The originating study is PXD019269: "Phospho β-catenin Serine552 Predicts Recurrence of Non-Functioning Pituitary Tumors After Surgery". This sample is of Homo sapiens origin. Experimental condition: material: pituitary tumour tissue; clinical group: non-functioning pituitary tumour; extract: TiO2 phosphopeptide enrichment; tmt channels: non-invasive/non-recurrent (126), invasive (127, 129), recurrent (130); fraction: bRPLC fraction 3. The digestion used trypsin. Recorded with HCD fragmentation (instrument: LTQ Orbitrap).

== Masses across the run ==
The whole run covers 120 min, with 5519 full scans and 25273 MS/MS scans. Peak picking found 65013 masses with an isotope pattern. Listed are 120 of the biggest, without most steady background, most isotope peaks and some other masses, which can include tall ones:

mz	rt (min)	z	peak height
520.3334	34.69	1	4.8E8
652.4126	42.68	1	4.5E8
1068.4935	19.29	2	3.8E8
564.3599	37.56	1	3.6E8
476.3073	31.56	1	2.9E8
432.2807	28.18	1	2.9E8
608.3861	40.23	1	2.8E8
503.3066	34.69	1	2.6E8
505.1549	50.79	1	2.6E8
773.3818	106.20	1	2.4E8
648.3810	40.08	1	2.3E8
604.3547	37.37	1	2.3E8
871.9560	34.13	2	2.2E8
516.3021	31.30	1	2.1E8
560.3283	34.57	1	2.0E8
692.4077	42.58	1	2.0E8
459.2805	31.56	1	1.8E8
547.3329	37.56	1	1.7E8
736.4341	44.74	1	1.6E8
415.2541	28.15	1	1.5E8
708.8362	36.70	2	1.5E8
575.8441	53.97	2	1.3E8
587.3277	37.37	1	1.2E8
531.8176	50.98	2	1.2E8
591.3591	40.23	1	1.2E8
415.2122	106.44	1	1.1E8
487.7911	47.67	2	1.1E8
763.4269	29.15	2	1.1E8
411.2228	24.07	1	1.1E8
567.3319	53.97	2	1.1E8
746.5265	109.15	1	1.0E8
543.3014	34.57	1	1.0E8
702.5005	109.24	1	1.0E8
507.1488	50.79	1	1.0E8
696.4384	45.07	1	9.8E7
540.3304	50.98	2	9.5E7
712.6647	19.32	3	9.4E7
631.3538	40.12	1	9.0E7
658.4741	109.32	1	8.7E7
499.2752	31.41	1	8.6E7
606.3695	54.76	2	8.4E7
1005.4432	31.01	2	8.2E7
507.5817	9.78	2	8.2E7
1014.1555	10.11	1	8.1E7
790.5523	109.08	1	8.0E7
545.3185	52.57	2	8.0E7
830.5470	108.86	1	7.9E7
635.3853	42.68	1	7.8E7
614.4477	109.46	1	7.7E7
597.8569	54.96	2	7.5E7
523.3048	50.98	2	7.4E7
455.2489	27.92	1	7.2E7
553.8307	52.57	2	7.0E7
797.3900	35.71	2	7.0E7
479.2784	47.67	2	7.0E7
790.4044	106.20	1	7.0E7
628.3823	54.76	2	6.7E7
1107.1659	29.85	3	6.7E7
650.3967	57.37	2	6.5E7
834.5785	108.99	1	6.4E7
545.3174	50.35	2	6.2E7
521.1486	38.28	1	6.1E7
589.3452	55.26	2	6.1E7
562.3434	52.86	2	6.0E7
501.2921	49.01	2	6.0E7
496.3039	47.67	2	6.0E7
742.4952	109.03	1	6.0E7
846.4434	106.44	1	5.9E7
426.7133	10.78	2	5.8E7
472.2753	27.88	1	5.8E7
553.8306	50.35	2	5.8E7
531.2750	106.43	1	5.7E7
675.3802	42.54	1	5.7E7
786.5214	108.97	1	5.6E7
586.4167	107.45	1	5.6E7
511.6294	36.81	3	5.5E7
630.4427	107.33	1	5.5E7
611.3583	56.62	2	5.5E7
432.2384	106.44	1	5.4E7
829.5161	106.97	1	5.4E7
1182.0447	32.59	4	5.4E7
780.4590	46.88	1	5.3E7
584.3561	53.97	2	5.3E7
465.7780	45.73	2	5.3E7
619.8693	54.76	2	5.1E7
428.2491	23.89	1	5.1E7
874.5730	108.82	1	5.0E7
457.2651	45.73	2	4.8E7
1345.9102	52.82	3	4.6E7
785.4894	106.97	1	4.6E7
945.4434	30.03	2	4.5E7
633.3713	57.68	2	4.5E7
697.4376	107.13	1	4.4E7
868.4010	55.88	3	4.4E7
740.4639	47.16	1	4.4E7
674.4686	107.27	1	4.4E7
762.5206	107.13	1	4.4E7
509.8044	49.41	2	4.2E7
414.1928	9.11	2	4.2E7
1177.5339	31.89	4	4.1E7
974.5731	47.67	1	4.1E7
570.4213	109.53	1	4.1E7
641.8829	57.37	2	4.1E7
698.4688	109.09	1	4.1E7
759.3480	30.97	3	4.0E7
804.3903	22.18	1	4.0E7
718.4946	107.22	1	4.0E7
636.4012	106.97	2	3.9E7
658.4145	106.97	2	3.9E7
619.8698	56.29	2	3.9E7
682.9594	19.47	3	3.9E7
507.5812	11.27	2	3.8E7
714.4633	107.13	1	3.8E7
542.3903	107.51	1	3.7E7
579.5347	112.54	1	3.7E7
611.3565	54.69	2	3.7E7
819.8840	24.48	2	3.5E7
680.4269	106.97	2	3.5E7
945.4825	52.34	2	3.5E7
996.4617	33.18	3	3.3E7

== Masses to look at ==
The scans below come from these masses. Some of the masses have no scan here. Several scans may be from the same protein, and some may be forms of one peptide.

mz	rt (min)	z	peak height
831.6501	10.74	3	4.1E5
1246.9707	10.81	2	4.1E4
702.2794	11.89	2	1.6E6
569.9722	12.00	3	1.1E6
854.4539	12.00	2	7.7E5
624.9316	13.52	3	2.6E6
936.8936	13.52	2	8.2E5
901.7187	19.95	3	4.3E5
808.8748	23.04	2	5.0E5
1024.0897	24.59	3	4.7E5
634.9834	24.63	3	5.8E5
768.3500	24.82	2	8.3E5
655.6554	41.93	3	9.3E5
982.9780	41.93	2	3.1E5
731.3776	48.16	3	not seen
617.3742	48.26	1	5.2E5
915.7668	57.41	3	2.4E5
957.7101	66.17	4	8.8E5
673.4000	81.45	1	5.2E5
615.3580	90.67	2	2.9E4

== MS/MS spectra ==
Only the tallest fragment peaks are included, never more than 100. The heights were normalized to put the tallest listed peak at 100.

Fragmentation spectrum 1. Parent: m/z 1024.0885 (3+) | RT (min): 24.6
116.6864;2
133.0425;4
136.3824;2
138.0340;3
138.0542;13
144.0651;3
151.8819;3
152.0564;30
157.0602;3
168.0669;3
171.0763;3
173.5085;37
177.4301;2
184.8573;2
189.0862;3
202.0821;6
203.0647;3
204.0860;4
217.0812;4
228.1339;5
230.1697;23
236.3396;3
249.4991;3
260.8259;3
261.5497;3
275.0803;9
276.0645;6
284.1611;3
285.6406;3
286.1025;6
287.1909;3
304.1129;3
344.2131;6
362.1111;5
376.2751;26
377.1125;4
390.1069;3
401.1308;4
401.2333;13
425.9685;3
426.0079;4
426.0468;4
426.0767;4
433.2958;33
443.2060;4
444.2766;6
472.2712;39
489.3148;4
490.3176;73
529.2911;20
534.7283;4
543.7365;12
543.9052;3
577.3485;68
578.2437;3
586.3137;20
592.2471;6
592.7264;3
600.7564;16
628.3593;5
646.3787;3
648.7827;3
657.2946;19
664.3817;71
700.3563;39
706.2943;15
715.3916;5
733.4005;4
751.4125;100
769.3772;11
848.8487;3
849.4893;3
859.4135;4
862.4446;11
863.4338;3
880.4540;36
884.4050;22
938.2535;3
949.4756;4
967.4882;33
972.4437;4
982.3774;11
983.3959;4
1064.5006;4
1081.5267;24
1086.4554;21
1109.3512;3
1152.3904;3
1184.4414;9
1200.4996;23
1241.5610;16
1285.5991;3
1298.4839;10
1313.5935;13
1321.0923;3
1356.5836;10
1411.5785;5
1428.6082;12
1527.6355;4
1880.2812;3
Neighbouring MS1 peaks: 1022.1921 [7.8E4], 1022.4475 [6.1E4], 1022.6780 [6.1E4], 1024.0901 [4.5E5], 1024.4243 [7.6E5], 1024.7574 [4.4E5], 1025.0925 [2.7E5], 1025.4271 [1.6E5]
Peak annotations: y1+ +K[TMT6plex] = 376.28 | y2+ +G = 433.30 | y3+ +G = 490.32 | y4+ +S = 577.35 | y5+ +S = 664.38 | y6+ +S = 751.41 | y7+ +E = 880.45 | y8+ +S = 967.49 | y9+ +N = 1081.53 | y10+ +C[Carbamidomethyl] = 1241.56 | y11+ +D = 1356.58 | b1+ +[TMT6plex]-G = 287.19 | b2+ +G = 344.21 | b3+ +G = 401.23 | b4+ +A = 472.27 | b5+ +G = 529.29 | b6+ +G = 586.31 | b7+ +N = 700.36 | b9+ +S[Phospho]D = 982.38 | b11+ +SD = 1184.44 | b12+ +N = 1298.48 | b13+ +L = 1411.58 | y6-H2O+ = 733.40 | y7-H2O+ = 862.44 | y7-NH3+ = 863.43 | y8-H2O+ = 949.48 | y9-NH3+ = 1064.50 | y13-NH3+ = 1527.64 | b8-H3PO4+ = 769.38 | b9-H3PO4+ = 884.41 | b11-H3PO4+ = 1086.46 | b12-H3PO4+ = 1200.50 | b13-H3PO4+ = 1313.59 | b14-H3PO4+ = 1428.61 | a4+ = 444.28 | int. ST-H2O = 171.08 | int. ST = 189.09 | int. NS = 202.08 | int. DS = 203.06 | int. TD = 217.08 | int. NL = 228.13 | int. C[Carbamidomethyl]N = 275.08 | int. DC[Carbamidomethyl] = 276.06 | int. DST-H2O = 286.10 | int. DST = 304.11 | int. C[Carbamidomethyl]NS = 362.11 | int. TDC[Carbamidomethyl] = 377.11 | int. DC[Carbamidomethyl]N = 390.11 | immonium C(cam) = 133.04 | cleaved tag = 230.17
Best match: [TMT6plex]-GGGAGGNS[Phospho]DSDNLDSTDC[Carbamidomethyl]NSESSSGGK[TMT6plex] - 0.98
Protein: Ankyrin repeat and KH domain-containing protein 1 (ANKHD1, Q8IWZ3)

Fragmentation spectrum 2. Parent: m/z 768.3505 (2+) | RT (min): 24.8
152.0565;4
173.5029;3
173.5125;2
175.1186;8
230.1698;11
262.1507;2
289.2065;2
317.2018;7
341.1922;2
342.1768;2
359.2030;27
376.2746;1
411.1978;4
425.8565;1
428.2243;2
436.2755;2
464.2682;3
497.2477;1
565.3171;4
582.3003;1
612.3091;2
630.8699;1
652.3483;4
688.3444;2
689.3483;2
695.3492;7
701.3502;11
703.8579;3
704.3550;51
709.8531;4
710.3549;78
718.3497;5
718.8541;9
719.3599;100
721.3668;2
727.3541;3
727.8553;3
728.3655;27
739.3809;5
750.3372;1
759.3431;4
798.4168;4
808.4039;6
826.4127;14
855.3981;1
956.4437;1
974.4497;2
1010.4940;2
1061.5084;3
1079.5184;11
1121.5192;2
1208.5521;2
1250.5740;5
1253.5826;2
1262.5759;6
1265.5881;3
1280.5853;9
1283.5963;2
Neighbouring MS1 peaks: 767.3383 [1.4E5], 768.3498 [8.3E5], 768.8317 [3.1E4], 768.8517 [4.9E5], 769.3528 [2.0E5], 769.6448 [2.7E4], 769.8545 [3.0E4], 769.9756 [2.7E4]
Peak annotations: y1+ +R = 175.12 | y2+ +S = 262.15 | y3+ +P = 359.20 | b1+ +[TMT6plex]-S = 317.20 | b2+ +F = 464.27 | b3+ +T = 565.32 | b4+ +S = 652.35 | b5+ +S = 739.38 | b6+ +S = 826.41 | b8+ +PS = 1010.49 | y3-H2O+ = 341.19 | y3-NH3+ = 342.18 | y4-H3PO4+ = 428.22 | y6-H3PO4+ = 612.31 | y10-H3PO4+ = 974.45 | y11-H3PO4+ = 1121.52 | b5-H2O+ = 721.37 | b6-H2O+ = 808.40 | b9-H3PO4+ = 1079.52 | a1+ = 289.21 | a2+ = 436.28 | a6+ = 798.42 | p-H3PO4++ = 719.36 | p-H2O++ = 759.34 | cleaved tag = 230.17
Best match: [TMT6plex]-SFTSSSPSS[Phospho]PSR - 0.99
Protein: Sorbin and SH3 domain-containing protein 2 (SORBS2, O94875)

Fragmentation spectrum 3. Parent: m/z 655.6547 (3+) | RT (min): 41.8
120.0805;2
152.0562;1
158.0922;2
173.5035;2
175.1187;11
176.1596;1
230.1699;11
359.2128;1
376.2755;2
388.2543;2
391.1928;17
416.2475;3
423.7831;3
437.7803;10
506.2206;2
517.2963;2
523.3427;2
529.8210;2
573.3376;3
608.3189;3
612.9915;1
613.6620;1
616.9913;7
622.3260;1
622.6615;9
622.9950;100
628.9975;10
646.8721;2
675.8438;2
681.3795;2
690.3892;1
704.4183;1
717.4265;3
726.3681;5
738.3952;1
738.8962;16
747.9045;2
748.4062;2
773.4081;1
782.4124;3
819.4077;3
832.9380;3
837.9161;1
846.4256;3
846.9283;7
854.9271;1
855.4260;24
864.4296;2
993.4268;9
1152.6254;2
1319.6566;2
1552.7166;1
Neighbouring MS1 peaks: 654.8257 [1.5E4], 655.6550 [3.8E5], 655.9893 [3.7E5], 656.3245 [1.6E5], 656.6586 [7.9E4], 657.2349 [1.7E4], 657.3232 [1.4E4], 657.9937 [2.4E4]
Peak annotations: y1+ +R = 175.12 | y3+ +SE = 391.19 | y4+ +D = 506.22 | b1+ +[TMT6plex]-W = 416.25 | b2+ +T = 517.30 | b3++ +K[TMT6plex] = 437.78 | b5++ +PS = 529.82 | b6++ +S = 573.34 | b7++ +F = 646.87 | y1-NH3+ = 158.09 | y9-H3PO4+ = 993.43 | y10-H3PO4++ = 675.84 | y11-H3PO4++ = 726.37 | b8-H3PO4++ = 681.38 | b9-H3PO4++ = 738.90 | b10-H3PO4++ = 782.41 | b11-H3PO4++ = 846.93 | a1+ = 388.25 | p-H3PO4+++ = 623.00 | immonium F = 120.08 | cleaved tag = 230.17
Best match: [TMT6plex]-WTK[TMT6plex]PSSFS[Phospho]DSER - 0.95
Protein: LEM domain-containing protein 2 (LEMD2, Q8NC56)

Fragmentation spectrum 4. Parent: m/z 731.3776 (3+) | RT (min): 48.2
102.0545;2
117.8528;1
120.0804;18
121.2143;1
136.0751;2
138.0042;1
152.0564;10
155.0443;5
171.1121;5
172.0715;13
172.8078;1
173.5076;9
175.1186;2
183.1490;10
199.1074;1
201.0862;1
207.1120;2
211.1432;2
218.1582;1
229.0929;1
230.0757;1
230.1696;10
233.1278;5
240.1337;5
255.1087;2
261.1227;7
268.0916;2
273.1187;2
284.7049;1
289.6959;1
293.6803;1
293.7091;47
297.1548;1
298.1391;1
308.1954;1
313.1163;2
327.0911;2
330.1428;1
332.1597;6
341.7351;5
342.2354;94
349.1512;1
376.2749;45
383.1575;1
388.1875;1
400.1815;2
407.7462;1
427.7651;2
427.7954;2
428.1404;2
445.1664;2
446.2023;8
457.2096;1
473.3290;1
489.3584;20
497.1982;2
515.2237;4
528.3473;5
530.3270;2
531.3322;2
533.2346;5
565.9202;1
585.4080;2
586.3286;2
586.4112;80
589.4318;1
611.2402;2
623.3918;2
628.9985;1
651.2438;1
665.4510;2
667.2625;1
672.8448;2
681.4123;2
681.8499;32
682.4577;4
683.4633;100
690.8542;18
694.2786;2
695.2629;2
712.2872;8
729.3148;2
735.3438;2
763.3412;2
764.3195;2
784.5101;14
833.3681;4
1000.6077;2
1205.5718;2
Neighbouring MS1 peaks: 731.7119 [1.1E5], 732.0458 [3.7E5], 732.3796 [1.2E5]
Peak annotations: y1+ +K[TMT6plex] = 376.27 | y2+ +I = 489.36 | y3+ +P = 586.41 | y3++ = 293.71 | y4+ +P = 683.46 | y4++ = 342.24 | y5+ +T = 784.51 | b2+ +GN = 172.07 | b4+ +ID = 400.18 | b7+ +NNT = 729.31 | y4-H2O+ = 665.45 | y7-H2O+ = 1000.61 | b2-NH3+ = 155.04 | b4-NH3+ = 383.16 | b5-NH3+ = 497.20 | b6-NH3+ = 611.24 | b7-NH3+ = 712.29 | int. TP-CO = 171.11 | int. PI-CO = 183.15 | int. TP = 199.11 | int. PI = 211.14 | int. NN = 229.09 | int. DN = 230.08 | int. PY-CO = 233.13 | int. ANS-H2O = 255.11 | int. PY = 261.12 | int. ANS = 273.12 | int. PPI = 308.20 | int. NNT = 330.14 | int. PYA = 332.16 | int. YAN = 349.15 | int. DNNT = 445.17 | int. PYAN = 446.20 | int. PYANS = 533.23 | immonium F = 120.08 | immonium Y = 136.08 | cleaved tag = 230.17
Best match: GNIDNNTPYANSFTPPIK[TMT6plex] - 0.90
Protein: EGF-like repeat and discoidin I-like domain-containing protein 3 (EDIL3, O43854)

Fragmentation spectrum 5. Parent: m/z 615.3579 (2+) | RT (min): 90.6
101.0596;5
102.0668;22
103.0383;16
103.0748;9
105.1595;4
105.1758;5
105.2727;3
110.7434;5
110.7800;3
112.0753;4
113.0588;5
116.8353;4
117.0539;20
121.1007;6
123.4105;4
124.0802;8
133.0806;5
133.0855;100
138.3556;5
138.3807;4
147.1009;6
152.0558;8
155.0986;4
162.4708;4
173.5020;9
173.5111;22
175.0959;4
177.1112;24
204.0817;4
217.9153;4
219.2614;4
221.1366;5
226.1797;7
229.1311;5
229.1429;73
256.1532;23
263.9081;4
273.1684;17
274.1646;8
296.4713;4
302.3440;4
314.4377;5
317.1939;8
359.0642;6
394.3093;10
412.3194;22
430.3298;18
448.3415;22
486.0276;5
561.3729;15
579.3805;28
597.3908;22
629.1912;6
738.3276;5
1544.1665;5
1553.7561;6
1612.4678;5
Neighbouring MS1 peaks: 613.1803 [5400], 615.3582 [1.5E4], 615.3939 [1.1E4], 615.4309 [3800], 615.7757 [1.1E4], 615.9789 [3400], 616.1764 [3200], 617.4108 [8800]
Peak annotations: no ion series assigned
Best match: unidentified

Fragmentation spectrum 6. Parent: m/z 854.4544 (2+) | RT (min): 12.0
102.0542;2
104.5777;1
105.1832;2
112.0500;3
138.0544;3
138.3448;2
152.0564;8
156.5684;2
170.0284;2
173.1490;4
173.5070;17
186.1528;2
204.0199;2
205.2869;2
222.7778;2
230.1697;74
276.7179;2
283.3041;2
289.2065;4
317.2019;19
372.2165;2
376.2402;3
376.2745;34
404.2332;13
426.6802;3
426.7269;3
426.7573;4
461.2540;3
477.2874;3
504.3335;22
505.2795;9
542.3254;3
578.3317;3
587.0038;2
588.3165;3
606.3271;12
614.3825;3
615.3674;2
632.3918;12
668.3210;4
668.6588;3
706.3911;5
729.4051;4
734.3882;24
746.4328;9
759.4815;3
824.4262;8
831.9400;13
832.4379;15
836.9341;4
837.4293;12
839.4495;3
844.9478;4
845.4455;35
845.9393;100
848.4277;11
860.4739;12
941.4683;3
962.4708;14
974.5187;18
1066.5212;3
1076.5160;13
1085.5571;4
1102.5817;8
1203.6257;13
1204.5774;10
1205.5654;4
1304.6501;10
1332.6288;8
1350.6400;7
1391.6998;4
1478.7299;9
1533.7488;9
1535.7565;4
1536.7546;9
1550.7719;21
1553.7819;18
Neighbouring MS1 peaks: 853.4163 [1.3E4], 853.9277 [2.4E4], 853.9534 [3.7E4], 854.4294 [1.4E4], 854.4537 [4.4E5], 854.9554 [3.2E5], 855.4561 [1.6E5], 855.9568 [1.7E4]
Peak annotations: y1+ +K[TMT6plex] = 376.27 | y2+ +Q = 504.33 | y3+ +Q = 632.39 | y4+ +N = 746.43 | y5+ +N = 860.47 | y6+ +N = 974.52 | y7+ +Q = 1102.58 | y8+ +T = 1203.63 | y10+ +ST = 1391.70 | b1+ +[TMT6plex]-S = 317.20 | b2+ +S = 404.23 | b3+ +T = 505.28 | b4+ +T = 606.33 | b5+ +Q = 734.39 | b6+ +N = 848.43 | b7+ +N = 962.47 | b8+ +N = 1076.52 | b9+ +Q = 1204.58 | b10+ +Q = 1332.63 | y3-H2O+ = 614.38 | y3-NH3+ = 615.37 | y4-NH3+ = 729.41 | y7-NH3+ = 1085.56 | b4-H2O+ = 588.32 | a1+ = 289.21 | a2+ = 376.24 | a3+ = 477.29 | a4+ = 578.33 | a5+ = 706.39 | p-H2O++ = 845.45 | p-NH3++ = 845.94 | cleaved tag = 230.17
Best match: [TMT6plex]-SSTTQNNNQQK[TMT6plex] - 0.99
Protein: CCR4-NOT transcription complex subunit 2 (CNOT2, Q9NZN8)

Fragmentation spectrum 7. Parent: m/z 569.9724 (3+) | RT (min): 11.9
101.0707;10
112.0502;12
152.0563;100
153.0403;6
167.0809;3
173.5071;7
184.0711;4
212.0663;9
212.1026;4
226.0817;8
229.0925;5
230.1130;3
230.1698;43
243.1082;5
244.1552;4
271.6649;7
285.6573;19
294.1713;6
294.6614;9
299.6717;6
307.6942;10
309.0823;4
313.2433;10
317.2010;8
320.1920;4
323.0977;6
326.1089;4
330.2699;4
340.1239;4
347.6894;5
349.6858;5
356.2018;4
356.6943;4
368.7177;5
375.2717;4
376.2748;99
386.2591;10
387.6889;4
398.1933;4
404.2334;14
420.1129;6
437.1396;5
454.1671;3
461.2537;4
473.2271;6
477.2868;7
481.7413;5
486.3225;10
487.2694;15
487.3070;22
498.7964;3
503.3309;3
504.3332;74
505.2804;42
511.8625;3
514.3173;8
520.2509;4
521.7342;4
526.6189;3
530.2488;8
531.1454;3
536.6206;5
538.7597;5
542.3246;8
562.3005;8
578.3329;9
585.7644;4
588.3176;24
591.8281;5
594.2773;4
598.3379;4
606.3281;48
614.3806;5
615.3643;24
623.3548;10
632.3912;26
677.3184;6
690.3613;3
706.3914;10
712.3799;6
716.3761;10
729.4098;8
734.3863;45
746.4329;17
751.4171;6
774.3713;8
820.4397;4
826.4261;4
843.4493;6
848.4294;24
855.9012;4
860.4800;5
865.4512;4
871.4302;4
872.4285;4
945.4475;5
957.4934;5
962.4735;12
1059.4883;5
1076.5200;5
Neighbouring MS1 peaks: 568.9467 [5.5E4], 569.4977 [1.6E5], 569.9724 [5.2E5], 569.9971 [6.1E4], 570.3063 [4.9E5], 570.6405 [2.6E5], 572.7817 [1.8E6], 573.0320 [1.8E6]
The same neutral mass as scan 6, at another charge and at about the same time. Recurring here: that scan's b6+, b7+, b8+, y1+, y2+, y3+, y4+ and y5+.
Peak annotations: y1+ +K[TMT6plex] = 376.27 | y2+ +Q = 504.33 | y3+ +Q = 632.39 | y4+ +N = 746.43 | y5+ +N = 860.48 | b1+ +[TMT6plex]-S = 317.20 | b2+ +S = 404.23 | b3+ +T = 505.28 | b4+ +T = 606.33 | b5+ +Q = 734.39 | b6+ +N = 848.43 | b7+ +N = 962.47 | b8+ +N = 1076.52 | y2-H2O+ = 486.32 | y2-NH3+ = 487.31 | y2-NH3++ = 244.16 | y3-H2O+ = 614.38 | y3-NH3+ = 615.36 | y4-NH3+ = 729.41 | y5-NH3+ = 843.45 | y6-NH3+ = 957.49 | b3-H2O+ = 487.27 | b4-H2O+ = 588.32 | b5-H2O+ = 716.38 | b7-NH3+ = 945.45 | b8-NH3+ = 1059.49 | a3+ = 477.29 | a4+ = 578.33 | a5+ = 706.39 | a6+ = 820.44 | int. TQ-H2O = 212.10 | int. NN = 229.09 | int. TQ = 230.11 | int. QN = 243.11 | immonium Q = 101.07 | cleaved tag = 230.17
Best match: [TMT6plex]-SSTTQNNNQQK[TMT6plex] - 0.99
Protein: CCR4-NOT transcription complex subunit 2 (CNOT2, Q9NZN8)

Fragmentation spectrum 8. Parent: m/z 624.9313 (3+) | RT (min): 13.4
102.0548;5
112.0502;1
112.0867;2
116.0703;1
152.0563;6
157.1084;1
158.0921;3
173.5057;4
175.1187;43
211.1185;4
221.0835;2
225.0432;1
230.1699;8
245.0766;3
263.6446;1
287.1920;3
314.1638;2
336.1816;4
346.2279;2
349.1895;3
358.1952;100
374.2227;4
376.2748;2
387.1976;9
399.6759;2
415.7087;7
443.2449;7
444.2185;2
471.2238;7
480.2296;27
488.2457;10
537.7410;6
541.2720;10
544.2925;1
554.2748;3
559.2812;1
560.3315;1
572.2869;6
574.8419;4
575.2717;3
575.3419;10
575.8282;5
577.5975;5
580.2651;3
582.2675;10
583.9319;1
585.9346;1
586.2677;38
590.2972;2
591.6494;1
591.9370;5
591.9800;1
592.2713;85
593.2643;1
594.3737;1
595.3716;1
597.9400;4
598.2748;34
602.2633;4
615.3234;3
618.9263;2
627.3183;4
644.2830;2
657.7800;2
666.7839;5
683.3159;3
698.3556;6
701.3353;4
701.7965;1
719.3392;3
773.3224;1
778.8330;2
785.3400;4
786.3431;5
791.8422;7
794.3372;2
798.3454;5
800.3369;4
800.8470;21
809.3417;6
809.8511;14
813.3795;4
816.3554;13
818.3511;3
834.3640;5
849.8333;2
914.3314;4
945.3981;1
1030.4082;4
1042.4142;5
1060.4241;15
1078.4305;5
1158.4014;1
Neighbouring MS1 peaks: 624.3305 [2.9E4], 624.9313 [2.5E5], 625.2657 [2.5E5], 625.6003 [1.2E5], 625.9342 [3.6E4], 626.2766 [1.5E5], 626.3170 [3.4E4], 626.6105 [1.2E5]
Peak annotations: y1+ +R = 175.12 | y3+ +PD = 387.20 | y4+ +T = 488.25 | y6++ +AR = 358.20 | y7++ +D = 415.71 | y8++ +E = 480.23 | y9++ +D = 537.74 | y10++ +E = 602.26 | y11++ +E = 666.78 | b1+ +[TMT6plex]-G = 287.19 | b2+ +S = 374.22 | b6+ = 914.33 | b8+ +ED = 1158.40 | b13++ = 849.83 | y1-H2O+ = 157.11 | y1-NH3+ = 158.09 | y4-NH3+ = 471.22 | y5-NH3+ = 627.32 | y5-NH3++ = 314.16 | y6-NH3+ = 698.36 | y6-H2O++ = 349.19 | y7-NH3+ = 813.38 | y10-H2O++ = 593.26 | y11-H2O++ = 657.78 | b3-H3PO4+ = 443.24 | b4-H3PO4+ = 572.29 | b5-H3PO4+ = 701.34 | b6-H3PO4+ = 816.36 | b7-H3PO4+ = 945.40 | b8-H3PO4+ = 1060.42 | b10-H3PO4++ = 644.28 | b13-H3PO4++ = 800.85 | a2+ = 346.23 | p-H3PO4+++ = 592.27 | p-H2O+++ = 618.93 | int. ED = 245.08 | int. DART = 444.22 | immonium E = 102.05 | immonium R-NH3 = 112.09 | cleaved tag = 230.17
Best match: [TMT6plex]-GSS[Phospho]EEDEDARTPDR - 0.98
Protein: LEM domain-containing protein 2 (LEMD2, Q8NC56)

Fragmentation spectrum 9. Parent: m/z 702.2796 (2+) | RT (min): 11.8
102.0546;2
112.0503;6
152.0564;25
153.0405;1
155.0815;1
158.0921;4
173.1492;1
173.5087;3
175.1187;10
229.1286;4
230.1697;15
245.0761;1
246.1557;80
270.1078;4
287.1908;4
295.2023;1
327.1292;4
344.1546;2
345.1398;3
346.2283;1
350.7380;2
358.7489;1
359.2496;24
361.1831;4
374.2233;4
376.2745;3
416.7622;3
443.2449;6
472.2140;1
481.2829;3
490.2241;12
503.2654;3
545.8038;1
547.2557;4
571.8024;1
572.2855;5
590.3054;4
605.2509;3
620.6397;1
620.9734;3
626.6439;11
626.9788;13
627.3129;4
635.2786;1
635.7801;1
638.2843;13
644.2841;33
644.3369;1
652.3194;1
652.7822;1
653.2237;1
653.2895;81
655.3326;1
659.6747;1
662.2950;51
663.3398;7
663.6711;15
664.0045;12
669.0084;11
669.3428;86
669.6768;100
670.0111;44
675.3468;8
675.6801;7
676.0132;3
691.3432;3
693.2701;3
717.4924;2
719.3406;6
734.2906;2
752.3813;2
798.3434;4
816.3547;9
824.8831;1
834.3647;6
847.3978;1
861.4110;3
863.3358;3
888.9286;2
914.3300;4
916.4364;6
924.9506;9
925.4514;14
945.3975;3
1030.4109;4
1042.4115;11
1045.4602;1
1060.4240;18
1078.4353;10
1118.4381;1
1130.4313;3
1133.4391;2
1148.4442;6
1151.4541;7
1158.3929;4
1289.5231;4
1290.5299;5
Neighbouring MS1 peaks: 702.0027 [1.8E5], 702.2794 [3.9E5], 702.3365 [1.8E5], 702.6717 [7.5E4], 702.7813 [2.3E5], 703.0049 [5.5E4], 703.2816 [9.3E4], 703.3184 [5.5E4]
Compared with scan 8, the neutral mass is about 469.23 Da lighter. Recurring here: scan 8's b1+, b2+, b6+, b8+ and y1+.
Peak annotations: y1+ +R = 175.12 | y2+ +A = 246.16 | y3+ +D = 361.18 | y4+ +E = 490.22 | y5+ +D = 605.25 | y6+ +E = 734.29 | y7+ +E = 863.34 | b1+ +[TMT6plex]-G = 287.19 | b2+ +S = 374.22 | b6+ = 914.33 | b8+ +ED = 1158.39 | y1-NH3+ = 158.09 | y2-NH3+ = 229.13 | y3-NH3+ = 344.15 | y4-H2O+ = 472.21 | b3-H3PO4+ = 443.24 | b4-H3PO4+ = 572.29 | b6-H3PO4+ = 816.35 | b7-H3PO4+ = 945.40 | b8-H3PO4+ = 1060.42 | a2+ = 346.23 | p-H3PO4++ = 653.29 | p-H2O++ = 693.27 | immonium E = 102.05 | cleaved tag = 230.17
Best match: [TMT6plex]-GSS[Phospho]EEDEDAR - 0.98
Protein: LEM domain-containing protein 2 (LEMD2, Q8NC56)

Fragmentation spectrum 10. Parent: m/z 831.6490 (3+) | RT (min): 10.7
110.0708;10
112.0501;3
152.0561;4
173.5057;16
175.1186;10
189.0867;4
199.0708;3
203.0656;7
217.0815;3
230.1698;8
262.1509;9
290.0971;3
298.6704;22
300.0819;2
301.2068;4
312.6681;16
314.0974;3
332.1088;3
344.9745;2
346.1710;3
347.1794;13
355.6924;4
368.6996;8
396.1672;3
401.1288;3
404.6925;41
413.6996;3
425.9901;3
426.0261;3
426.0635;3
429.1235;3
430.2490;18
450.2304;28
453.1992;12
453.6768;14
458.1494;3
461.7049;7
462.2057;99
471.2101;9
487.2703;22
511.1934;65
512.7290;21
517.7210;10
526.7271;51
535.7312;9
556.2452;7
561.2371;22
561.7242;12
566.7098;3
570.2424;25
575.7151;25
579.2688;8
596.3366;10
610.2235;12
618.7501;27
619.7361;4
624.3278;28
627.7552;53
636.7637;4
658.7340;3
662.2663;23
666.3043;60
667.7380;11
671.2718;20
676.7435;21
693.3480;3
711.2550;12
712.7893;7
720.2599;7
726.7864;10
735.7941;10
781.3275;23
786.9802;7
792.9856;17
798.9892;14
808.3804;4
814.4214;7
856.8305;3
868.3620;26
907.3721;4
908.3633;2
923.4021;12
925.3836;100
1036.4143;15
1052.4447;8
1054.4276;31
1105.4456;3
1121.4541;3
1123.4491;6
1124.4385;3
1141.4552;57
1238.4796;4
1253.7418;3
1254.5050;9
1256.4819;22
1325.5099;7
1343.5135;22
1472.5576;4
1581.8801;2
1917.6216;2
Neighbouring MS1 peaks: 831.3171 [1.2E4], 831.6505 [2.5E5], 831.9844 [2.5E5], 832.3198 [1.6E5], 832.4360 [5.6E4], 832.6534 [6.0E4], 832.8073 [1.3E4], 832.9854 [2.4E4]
Peak annotations: y1+ +R = 175.12 | y2+ +S = 262.15 | y4+ +ST = 450.23 | y5+ +E = 579.27 | y6+ +S = 666.30 | y7+ +D = 781.33 | y8+ +S = 868.36 | y9+ +G = 925.38 | y10+ +E = 1054.43 | y11+ +S = 1141.46 | y12+ +D = 1256.48 | y13+ +S = 1343.51 | y14+ +E = 1472.56 | b1+ +[TMT6plex]-A = 301.21 | b2+ +E = 430.25 | b3+ +G = 487.27 | b4+ +H = 624.33 | b4++ = 312.67 | b5++ +S[Phospho] = 396.17 | b6++ +D = 453.68 | b7++ +D = 511.19 | b8++ +E = 575.72 | b10++ +SD = 676.74 | b11++ +S = 720.26 | y3-NH3+ = 346.17 | y9-H2O+ = 907.37 | y9-NH3+ = 908.36 | y10-H2O+ = 1036.41 | y11-H2O+ = 1123.45 | y11-NH3+ = 1124.44 | y12-H2O+ = 1238.48 | y12-H2O++ = 619.74 | y13-H2O+ = 1325.51 | b5-H3PO4+ = 693.35 | b5-H3PO4++ = 347.18 | b6-H3PO4+ = 808.38 | b6-H3PO4++ = 404.69 | b7-H3PO4+ = 923.40 | b7-H3PO4++ = 462.21 | b8-H3PO4+ = 1052.44 | b8-H3PO4++ = 526.73 | b8-H2O++ = 566.71 | b9-H3PO4++ = 570.24 | b9-H2O++ = 610.22 | b10-H3PO4+ = 1254.51 | b10-H3PO4++ = 627.76 | b10-H2O++ = 667.74 | b11-H3PO4++ = 671.27 | b11-H2O++ = 711.26 | b12-H3PO4++ = 735.79 | a4+ = 596.34 | p-H3PO4+++ = 798.99 | int. ST = 189.09 | int. ES-H2O = 199.07 | int. SD = 203.07 | int. ES = 217.08 | int. SDS = 290.10 | int. DES-H2O = 314.10 | int. DES = 332.11 | immonium H = 110.07 | cleaved tag = 230.17
Best match: [TMT6plex]-AEGHS[Phospho]DDESDSEGSDSESTSR - 0.99
Protein: Serine/threonine-protein kinase 26 (STK26, Q9P289)

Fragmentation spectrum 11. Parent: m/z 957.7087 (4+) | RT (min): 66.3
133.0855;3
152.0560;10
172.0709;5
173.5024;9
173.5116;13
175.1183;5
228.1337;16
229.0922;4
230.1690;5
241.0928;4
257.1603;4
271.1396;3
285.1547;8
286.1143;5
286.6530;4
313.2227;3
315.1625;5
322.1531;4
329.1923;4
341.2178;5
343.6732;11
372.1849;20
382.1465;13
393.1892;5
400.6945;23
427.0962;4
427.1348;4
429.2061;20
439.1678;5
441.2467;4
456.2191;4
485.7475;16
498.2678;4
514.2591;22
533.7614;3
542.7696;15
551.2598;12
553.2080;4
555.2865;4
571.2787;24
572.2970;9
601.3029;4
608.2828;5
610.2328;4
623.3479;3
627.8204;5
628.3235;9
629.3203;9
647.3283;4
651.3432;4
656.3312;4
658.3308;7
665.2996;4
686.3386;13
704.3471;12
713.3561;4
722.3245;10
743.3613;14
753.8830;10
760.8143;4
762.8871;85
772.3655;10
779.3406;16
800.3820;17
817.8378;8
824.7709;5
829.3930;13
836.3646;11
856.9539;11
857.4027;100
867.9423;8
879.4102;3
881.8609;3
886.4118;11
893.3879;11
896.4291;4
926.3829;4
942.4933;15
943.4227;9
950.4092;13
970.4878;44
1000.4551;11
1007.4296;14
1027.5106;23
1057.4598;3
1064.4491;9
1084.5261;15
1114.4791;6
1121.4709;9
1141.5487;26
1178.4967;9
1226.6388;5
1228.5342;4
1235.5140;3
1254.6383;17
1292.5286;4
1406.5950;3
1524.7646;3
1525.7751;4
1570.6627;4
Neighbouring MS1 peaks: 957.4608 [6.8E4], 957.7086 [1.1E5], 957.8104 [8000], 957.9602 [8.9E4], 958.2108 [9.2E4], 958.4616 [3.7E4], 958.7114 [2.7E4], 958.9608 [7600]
Peak annotations: no ion series assigned
Best match: no confident match

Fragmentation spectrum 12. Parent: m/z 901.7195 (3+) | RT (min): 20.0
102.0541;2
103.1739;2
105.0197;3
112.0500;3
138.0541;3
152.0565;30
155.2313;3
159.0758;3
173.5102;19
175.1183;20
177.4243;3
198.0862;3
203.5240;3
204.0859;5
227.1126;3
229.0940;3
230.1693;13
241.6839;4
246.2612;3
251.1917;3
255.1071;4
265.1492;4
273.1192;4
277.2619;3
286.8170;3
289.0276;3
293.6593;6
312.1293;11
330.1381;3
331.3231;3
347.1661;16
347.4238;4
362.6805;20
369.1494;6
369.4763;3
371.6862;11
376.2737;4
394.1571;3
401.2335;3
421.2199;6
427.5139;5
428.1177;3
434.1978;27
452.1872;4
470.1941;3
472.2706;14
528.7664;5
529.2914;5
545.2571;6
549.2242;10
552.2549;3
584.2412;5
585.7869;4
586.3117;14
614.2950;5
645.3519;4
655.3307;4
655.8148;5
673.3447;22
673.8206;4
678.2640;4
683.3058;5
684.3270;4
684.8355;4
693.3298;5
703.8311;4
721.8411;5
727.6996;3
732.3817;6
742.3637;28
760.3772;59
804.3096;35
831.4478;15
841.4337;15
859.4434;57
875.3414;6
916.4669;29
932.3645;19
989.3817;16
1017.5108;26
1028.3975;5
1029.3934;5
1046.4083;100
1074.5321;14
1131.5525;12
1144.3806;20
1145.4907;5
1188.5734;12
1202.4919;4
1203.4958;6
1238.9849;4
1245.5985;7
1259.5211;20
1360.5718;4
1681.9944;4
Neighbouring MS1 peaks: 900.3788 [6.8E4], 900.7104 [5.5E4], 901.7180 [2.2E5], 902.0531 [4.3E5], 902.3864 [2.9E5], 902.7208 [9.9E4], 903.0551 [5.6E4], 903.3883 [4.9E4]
Peak annotations: y1+ +R = 175.12 | y3+ +GD = 347.17 | y4+ +S = 434.20 | y5+ +D = 549.22 | y6+ +E = 678.26 | y12+ = 1144.38 | b3+ +[TMT6plex]-GGG = 401.23 | b4+ +A = 472.27 | b5+ +G = 529.29 | b6+ +G = 586.31 | b7+ +S = 673.34 | b8+ +S = 760.38 | b9+ +V = 859.44 | b10+ +G = 916.47 | b11+ +T = 1017.51 | b12+ +G = 1074.53 | b13+ +G = 1131.55 | b14+ +G = 1188.57 | b15+ +G = 1245.60 | y2-NH3+ = 273.12 | y3-NH3+ = 330.14 | y8-H3PO4+ = 804.31 | y9-H3PO4+ = 875.34 | y10-H3PO4+ = 932.36 | y11-H3PO4+ = 989.38 | y12-H3PO4+ = 1046.41 | y14-H3PO4+ = 1202.49 | y15-H3PO4+ = 1259.52 | y16-H3PO4+ = 1360.57 | b7-H2O+ = 655.33 | b8-H2O+ = 742.36 | b9-H2O+ = 841.43 | a7+ = 645.35 | a8+ = 732.38 | a9+ = 831.45 | int. GT = 159.08 | int. GGGG = 229.09 | immonium E = 102.05 | cleaved tag = 230.17 | y14-H3PO4+ isotope = 1203.50
Best match: [TMT6plex]-GGGAGGSSVGTGGGGTGGVGGGAGS[Phospho]EDSGDR - 0.99
Protein: E3 ubiquitin-protein ligase RING1 (RING1, Q06587)

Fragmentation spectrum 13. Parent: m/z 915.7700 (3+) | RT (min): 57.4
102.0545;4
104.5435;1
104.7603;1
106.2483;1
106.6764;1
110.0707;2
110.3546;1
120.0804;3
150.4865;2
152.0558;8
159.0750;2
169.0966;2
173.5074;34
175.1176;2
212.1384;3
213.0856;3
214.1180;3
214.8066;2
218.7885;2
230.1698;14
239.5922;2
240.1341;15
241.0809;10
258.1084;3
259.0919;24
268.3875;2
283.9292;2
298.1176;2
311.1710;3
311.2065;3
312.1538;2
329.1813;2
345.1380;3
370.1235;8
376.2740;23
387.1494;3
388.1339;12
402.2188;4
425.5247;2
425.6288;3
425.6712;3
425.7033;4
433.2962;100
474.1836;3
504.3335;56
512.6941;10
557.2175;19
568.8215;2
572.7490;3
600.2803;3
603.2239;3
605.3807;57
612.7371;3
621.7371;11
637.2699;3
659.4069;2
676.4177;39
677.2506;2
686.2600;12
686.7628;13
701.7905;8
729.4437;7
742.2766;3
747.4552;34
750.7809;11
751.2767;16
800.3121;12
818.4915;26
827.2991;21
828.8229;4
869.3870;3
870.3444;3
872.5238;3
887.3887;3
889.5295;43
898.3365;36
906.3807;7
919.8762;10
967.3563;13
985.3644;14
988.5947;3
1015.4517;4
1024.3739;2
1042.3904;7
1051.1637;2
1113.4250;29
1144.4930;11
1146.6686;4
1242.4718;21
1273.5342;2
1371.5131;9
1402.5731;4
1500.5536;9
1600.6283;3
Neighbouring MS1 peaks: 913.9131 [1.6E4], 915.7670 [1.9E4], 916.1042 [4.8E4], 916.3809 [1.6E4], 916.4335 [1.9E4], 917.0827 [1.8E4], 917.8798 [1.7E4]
Peak annotations: y1+ +K[TMT6plex] = 376.27 | y2+ +G = 433.30 | y3+ +A = 504.33 | y4+ +T = 605.38 | y5+ +A = 676.42 | y6+ +A = 747.46 | y7+ +A = 818.49 | y8+ +A = 889.53 | y9+ +V = 988.59 | y11+ +GT = 1146.67 | b2+ +[TMT6plex]-GD = 402.22 | b5+ +S[Phospho]EE = 827.30 | b6+ +A = 898.34 | b7+ +S = 985.36 | b8+ +G = 1042.39 | b9+ +A = 1113.43 | b10+ +E = 1242.47 | b11+ +E = 1371.51 | b12+ +E = 1500.55 | y6-H2O+ = 729.44 | b4-H3PO4+ = 600.28 | b7-H3PO4+ = 887.39 | b7-H2O+ = 967.36 | b8-H2O+ = 1024.37 | b9-H3PO4+ = 1015.45 | b10-H3PO4+ = 1144.49 | b11-H3PO4+ = 1273.53 | b12-H3PO4+ = 1402.57 | a6+ = 870.34 | int. AS = 159.08 | int. AAA = 214.12 | int. EE-H2O = 241.08 | int. GAE = 258.11 | int. EE = 259.09 | int. GTVA = 329.18 | int. EASG = 345.14 | int. EEE-H2O = 370.12 | int. GAEE = 387.15 | int. EEE = 388.13 | immonium E = 102.05 | cleaved tag = 230.17
Best match: [TMT6plex]-GDS[Phospho]EEASGAEEEVGTVAAAATAGK[TMT6plex] - 0.99
Protein: Sal-like protein 2 (SALL2, Q9Y467)

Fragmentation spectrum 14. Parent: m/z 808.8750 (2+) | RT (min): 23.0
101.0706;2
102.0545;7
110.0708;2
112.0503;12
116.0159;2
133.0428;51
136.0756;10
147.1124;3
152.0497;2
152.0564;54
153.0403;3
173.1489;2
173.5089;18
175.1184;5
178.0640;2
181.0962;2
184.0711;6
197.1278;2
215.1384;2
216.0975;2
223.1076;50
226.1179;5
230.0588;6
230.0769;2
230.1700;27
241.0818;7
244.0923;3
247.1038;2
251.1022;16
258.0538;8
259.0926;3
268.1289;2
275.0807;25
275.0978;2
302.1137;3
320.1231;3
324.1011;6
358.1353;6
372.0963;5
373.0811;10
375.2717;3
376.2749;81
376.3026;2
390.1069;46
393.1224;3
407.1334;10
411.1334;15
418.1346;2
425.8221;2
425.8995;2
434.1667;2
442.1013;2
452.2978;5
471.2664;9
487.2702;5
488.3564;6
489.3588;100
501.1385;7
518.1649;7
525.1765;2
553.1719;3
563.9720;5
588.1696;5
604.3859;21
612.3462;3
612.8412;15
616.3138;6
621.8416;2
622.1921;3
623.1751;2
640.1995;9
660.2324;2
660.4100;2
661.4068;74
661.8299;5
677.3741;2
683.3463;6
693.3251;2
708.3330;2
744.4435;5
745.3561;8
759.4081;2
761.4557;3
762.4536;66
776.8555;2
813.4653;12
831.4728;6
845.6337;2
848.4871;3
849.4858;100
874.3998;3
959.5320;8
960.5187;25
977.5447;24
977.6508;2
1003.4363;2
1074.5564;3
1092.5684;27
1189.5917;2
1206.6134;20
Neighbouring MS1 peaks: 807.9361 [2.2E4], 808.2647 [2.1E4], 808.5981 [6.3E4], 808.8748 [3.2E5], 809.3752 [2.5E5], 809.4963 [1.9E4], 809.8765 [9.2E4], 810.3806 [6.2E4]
Peak annotations: y1+ +K[TMT6plex] = 376.27 | y2+ +I = 489.36 | y3+ +D = 604.39 | y4+ +G = 661.41 | y5+ +T = 762.45 | y6+ +S = 849.49 | y7+ +Q = 977.54 | y8+ +D = 1092.57 | y9+ +N = 1206.61 | b2+ +SY = 251.10 | b3+ +C[Carbamidomethyl] = 411.13 | b4+ +N = 525.18 | b5+ +D = 640.20 | y5-H2O+ = 744.44 | y6-H2O+ = 831.47 | y7-H2O+ = 959.53 | y7-NH3+ = 960.52 | y8-H2O+ = 1074.56 | y9-NH3+ = 1189.59 | b3-H2O+ = 393.12 | b5-H2O+ = 622.19 | b5-NH3+ = 623.18 | a2+ = 223.11 | int. QS = 216.10 | int. ND = 230.08 | int. DQ = 244.09 | int. C[Carbamidomethyl]N = 275.08 | int. YC[Carbamidomethyl] = 324.10 | int. NDQ = 358.14 | int. C[Carbamidomethyl]ND = 390.11 | int. C[Carbamidomethyl]NDQ = 518.16 | int. YC[Carbamidomethyl]ND = 553.17 | immonium Q = 101.07 | immonium C(cam) = 133.04 | immonium Y = 136.08 | cleaved tag = 230.17
Best match: SYC[Carbamidomethyl]NDQSTGDIK[TMT6plex] - 0.99
Protein: Hypoxanthine-guanine phosphoribosyltransferase (HPRT1, P00492)

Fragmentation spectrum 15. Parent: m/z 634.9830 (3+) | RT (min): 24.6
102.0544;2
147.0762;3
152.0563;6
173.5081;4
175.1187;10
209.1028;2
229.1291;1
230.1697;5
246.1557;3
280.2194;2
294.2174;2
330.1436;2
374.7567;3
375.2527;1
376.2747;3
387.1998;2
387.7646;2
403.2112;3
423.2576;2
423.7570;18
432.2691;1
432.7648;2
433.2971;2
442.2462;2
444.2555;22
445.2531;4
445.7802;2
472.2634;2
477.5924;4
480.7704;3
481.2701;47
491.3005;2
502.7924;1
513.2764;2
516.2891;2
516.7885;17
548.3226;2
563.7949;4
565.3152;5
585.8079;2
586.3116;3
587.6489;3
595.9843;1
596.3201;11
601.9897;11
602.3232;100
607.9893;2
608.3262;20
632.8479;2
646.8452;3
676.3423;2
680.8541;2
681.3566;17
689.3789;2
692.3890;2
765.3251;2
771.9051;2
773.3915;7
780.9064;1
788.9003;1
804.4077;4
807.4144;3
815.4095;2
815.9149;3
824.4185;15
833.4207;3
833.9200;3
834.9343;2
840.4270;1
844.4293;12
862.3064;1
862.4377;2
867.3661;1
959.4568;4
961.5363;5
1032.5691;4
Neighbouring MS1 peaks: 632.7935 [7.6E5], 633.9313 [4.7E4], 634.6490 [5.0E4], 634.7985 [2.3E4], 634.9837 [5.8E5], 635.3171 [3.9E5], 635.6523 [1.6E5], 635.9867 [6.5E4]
Peak annotations: y1+ +R = 175.12 | y2+ +A = 246.16 | y4+ +PT = 444.26 | b1++ +[TMT6plex]-K[TMT6plex] = 294.22 | b4++ +GSD = 423.76 | b5+ +D = 961.54 | b5++ = 481.27 | b6+ +A = 1032.57 | b6++ = 516.79 | b7++ +P = 565.32 | b8++ +Y = 646.85 | y2-NH3+ = 229.13 | y5-H3PO4+ = 513.28 | y6-H3PO4+ = 676.34 | y7-H3PO4+ = 773.39 | y7-H3PO4++ = 387.20 | y8-H3PO4+ = 844.43 | y9-H3PO4+ = 959.46 | b5-H2O++ = 472.26 | b9-H3PO4++ = 681.36 | p-H3PO4+++ = 602.32 | cleaved tag = 230.17
Best match: [TMT6plex]-K[TMT6plex]GSDDAPYS[Phospho]PTAR - 0.99
Protein: Lysine-specific demethylase PHF2 (PHF2, O75151)

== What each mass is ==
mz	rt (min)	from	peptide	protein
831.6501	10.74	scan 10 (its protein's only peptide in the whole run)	[TMT6plex]-AEGHS[Phospho]DDESDSEGSDSESTSR	STK26 (rests on one peptide)
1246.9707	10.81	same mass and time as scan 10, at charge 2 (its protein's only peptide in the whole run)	[TMT6plex]-AEGHS[Phospho]DDESDSEGSDSESTSR	STK26 (rests on one peptide)
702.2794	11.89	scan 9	[TMT6plex]-GSS[Phospho]EEDEDAR	LEMD2
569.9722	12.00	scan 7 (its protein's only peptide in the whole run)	[TMT6plex]-SSTTQNNNQQK[TMT6plex]	CNOT2 (rests on one peptide)
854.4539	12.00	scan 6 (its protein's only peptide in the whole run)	[TMT6plex]-SSTTQNNNQQK[TMT6plex]	CNOT2 (rests on one peptide)
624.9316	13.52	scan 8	[TMT6plex]-GSS[Phospho]EEDEDARTPDR	LEMD2
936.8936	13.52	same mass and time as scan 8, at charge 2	[TMT6plex]-GSS[Phospho]EEDEDARTPDR	LEMD2
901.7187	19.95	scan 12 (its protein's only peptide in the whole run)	[TMT6plex]-GGGAGGSSVGTGGGGTGGVGGGAGS[Phospho]EDSGDR	RING1 (rests on one peptide)
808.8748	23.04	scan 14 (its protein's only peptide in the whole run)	SYC[Carbamidomethyl]NDQSTGDIK[TMT6plex]	HPRT1 (rests on one peptide)
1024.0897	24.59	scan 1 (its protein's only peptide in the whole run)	[TMT6plex]-GGGAGGNS[Phospho]DSDNLDSTDC[Carbamidomethyl]NSESSSGGK[TMT6plex]	ANKHD1 (rests on one peptide)
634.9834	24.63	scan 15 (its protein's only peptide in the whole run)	[TMT6plex]-K[TMT6plex]GSDDAPYS[Phospho]PTAR	PHF2 (rests on one peptide)
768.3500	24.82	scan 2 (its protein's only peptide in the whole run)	[TMT6plex]-SFTSSSPSS[Phospho]PSR	SORBS2 (rests on one peptide)
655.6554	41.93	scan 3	[TMT6plex]-WTK[TMT6plex]PSSFS[Phospho]DSER	LEMD2
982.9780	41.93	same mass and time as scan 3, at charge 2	[TMT6plex]-WTK[TMT6plex]PSSFS[Phospho]DSER	LEMD2
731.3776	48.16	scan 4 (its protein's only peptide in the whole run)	GNIDNNTPYANSFTPPIK[TMT6plex]	EDIL3 (rests on one peptide)
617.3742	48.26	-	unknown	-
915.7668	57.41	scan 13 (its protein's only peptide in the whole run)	[TMT6plex]-GDS[Phospho]EEASGAEEEVGTVAAAATAGK[TMT6plex]	SALL2 (rests on one peptide)
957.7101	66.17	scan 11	unknown	-
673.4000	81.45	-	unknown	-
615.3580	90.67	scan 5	unknown	-

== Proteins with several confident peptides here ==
- Scans 3, 8 and 9: 3 peptides of LEM domain-containing protein 2 (LEMD2, Q8NC56). These scans cover residues 137-150 and 492-503 of its 503 residues.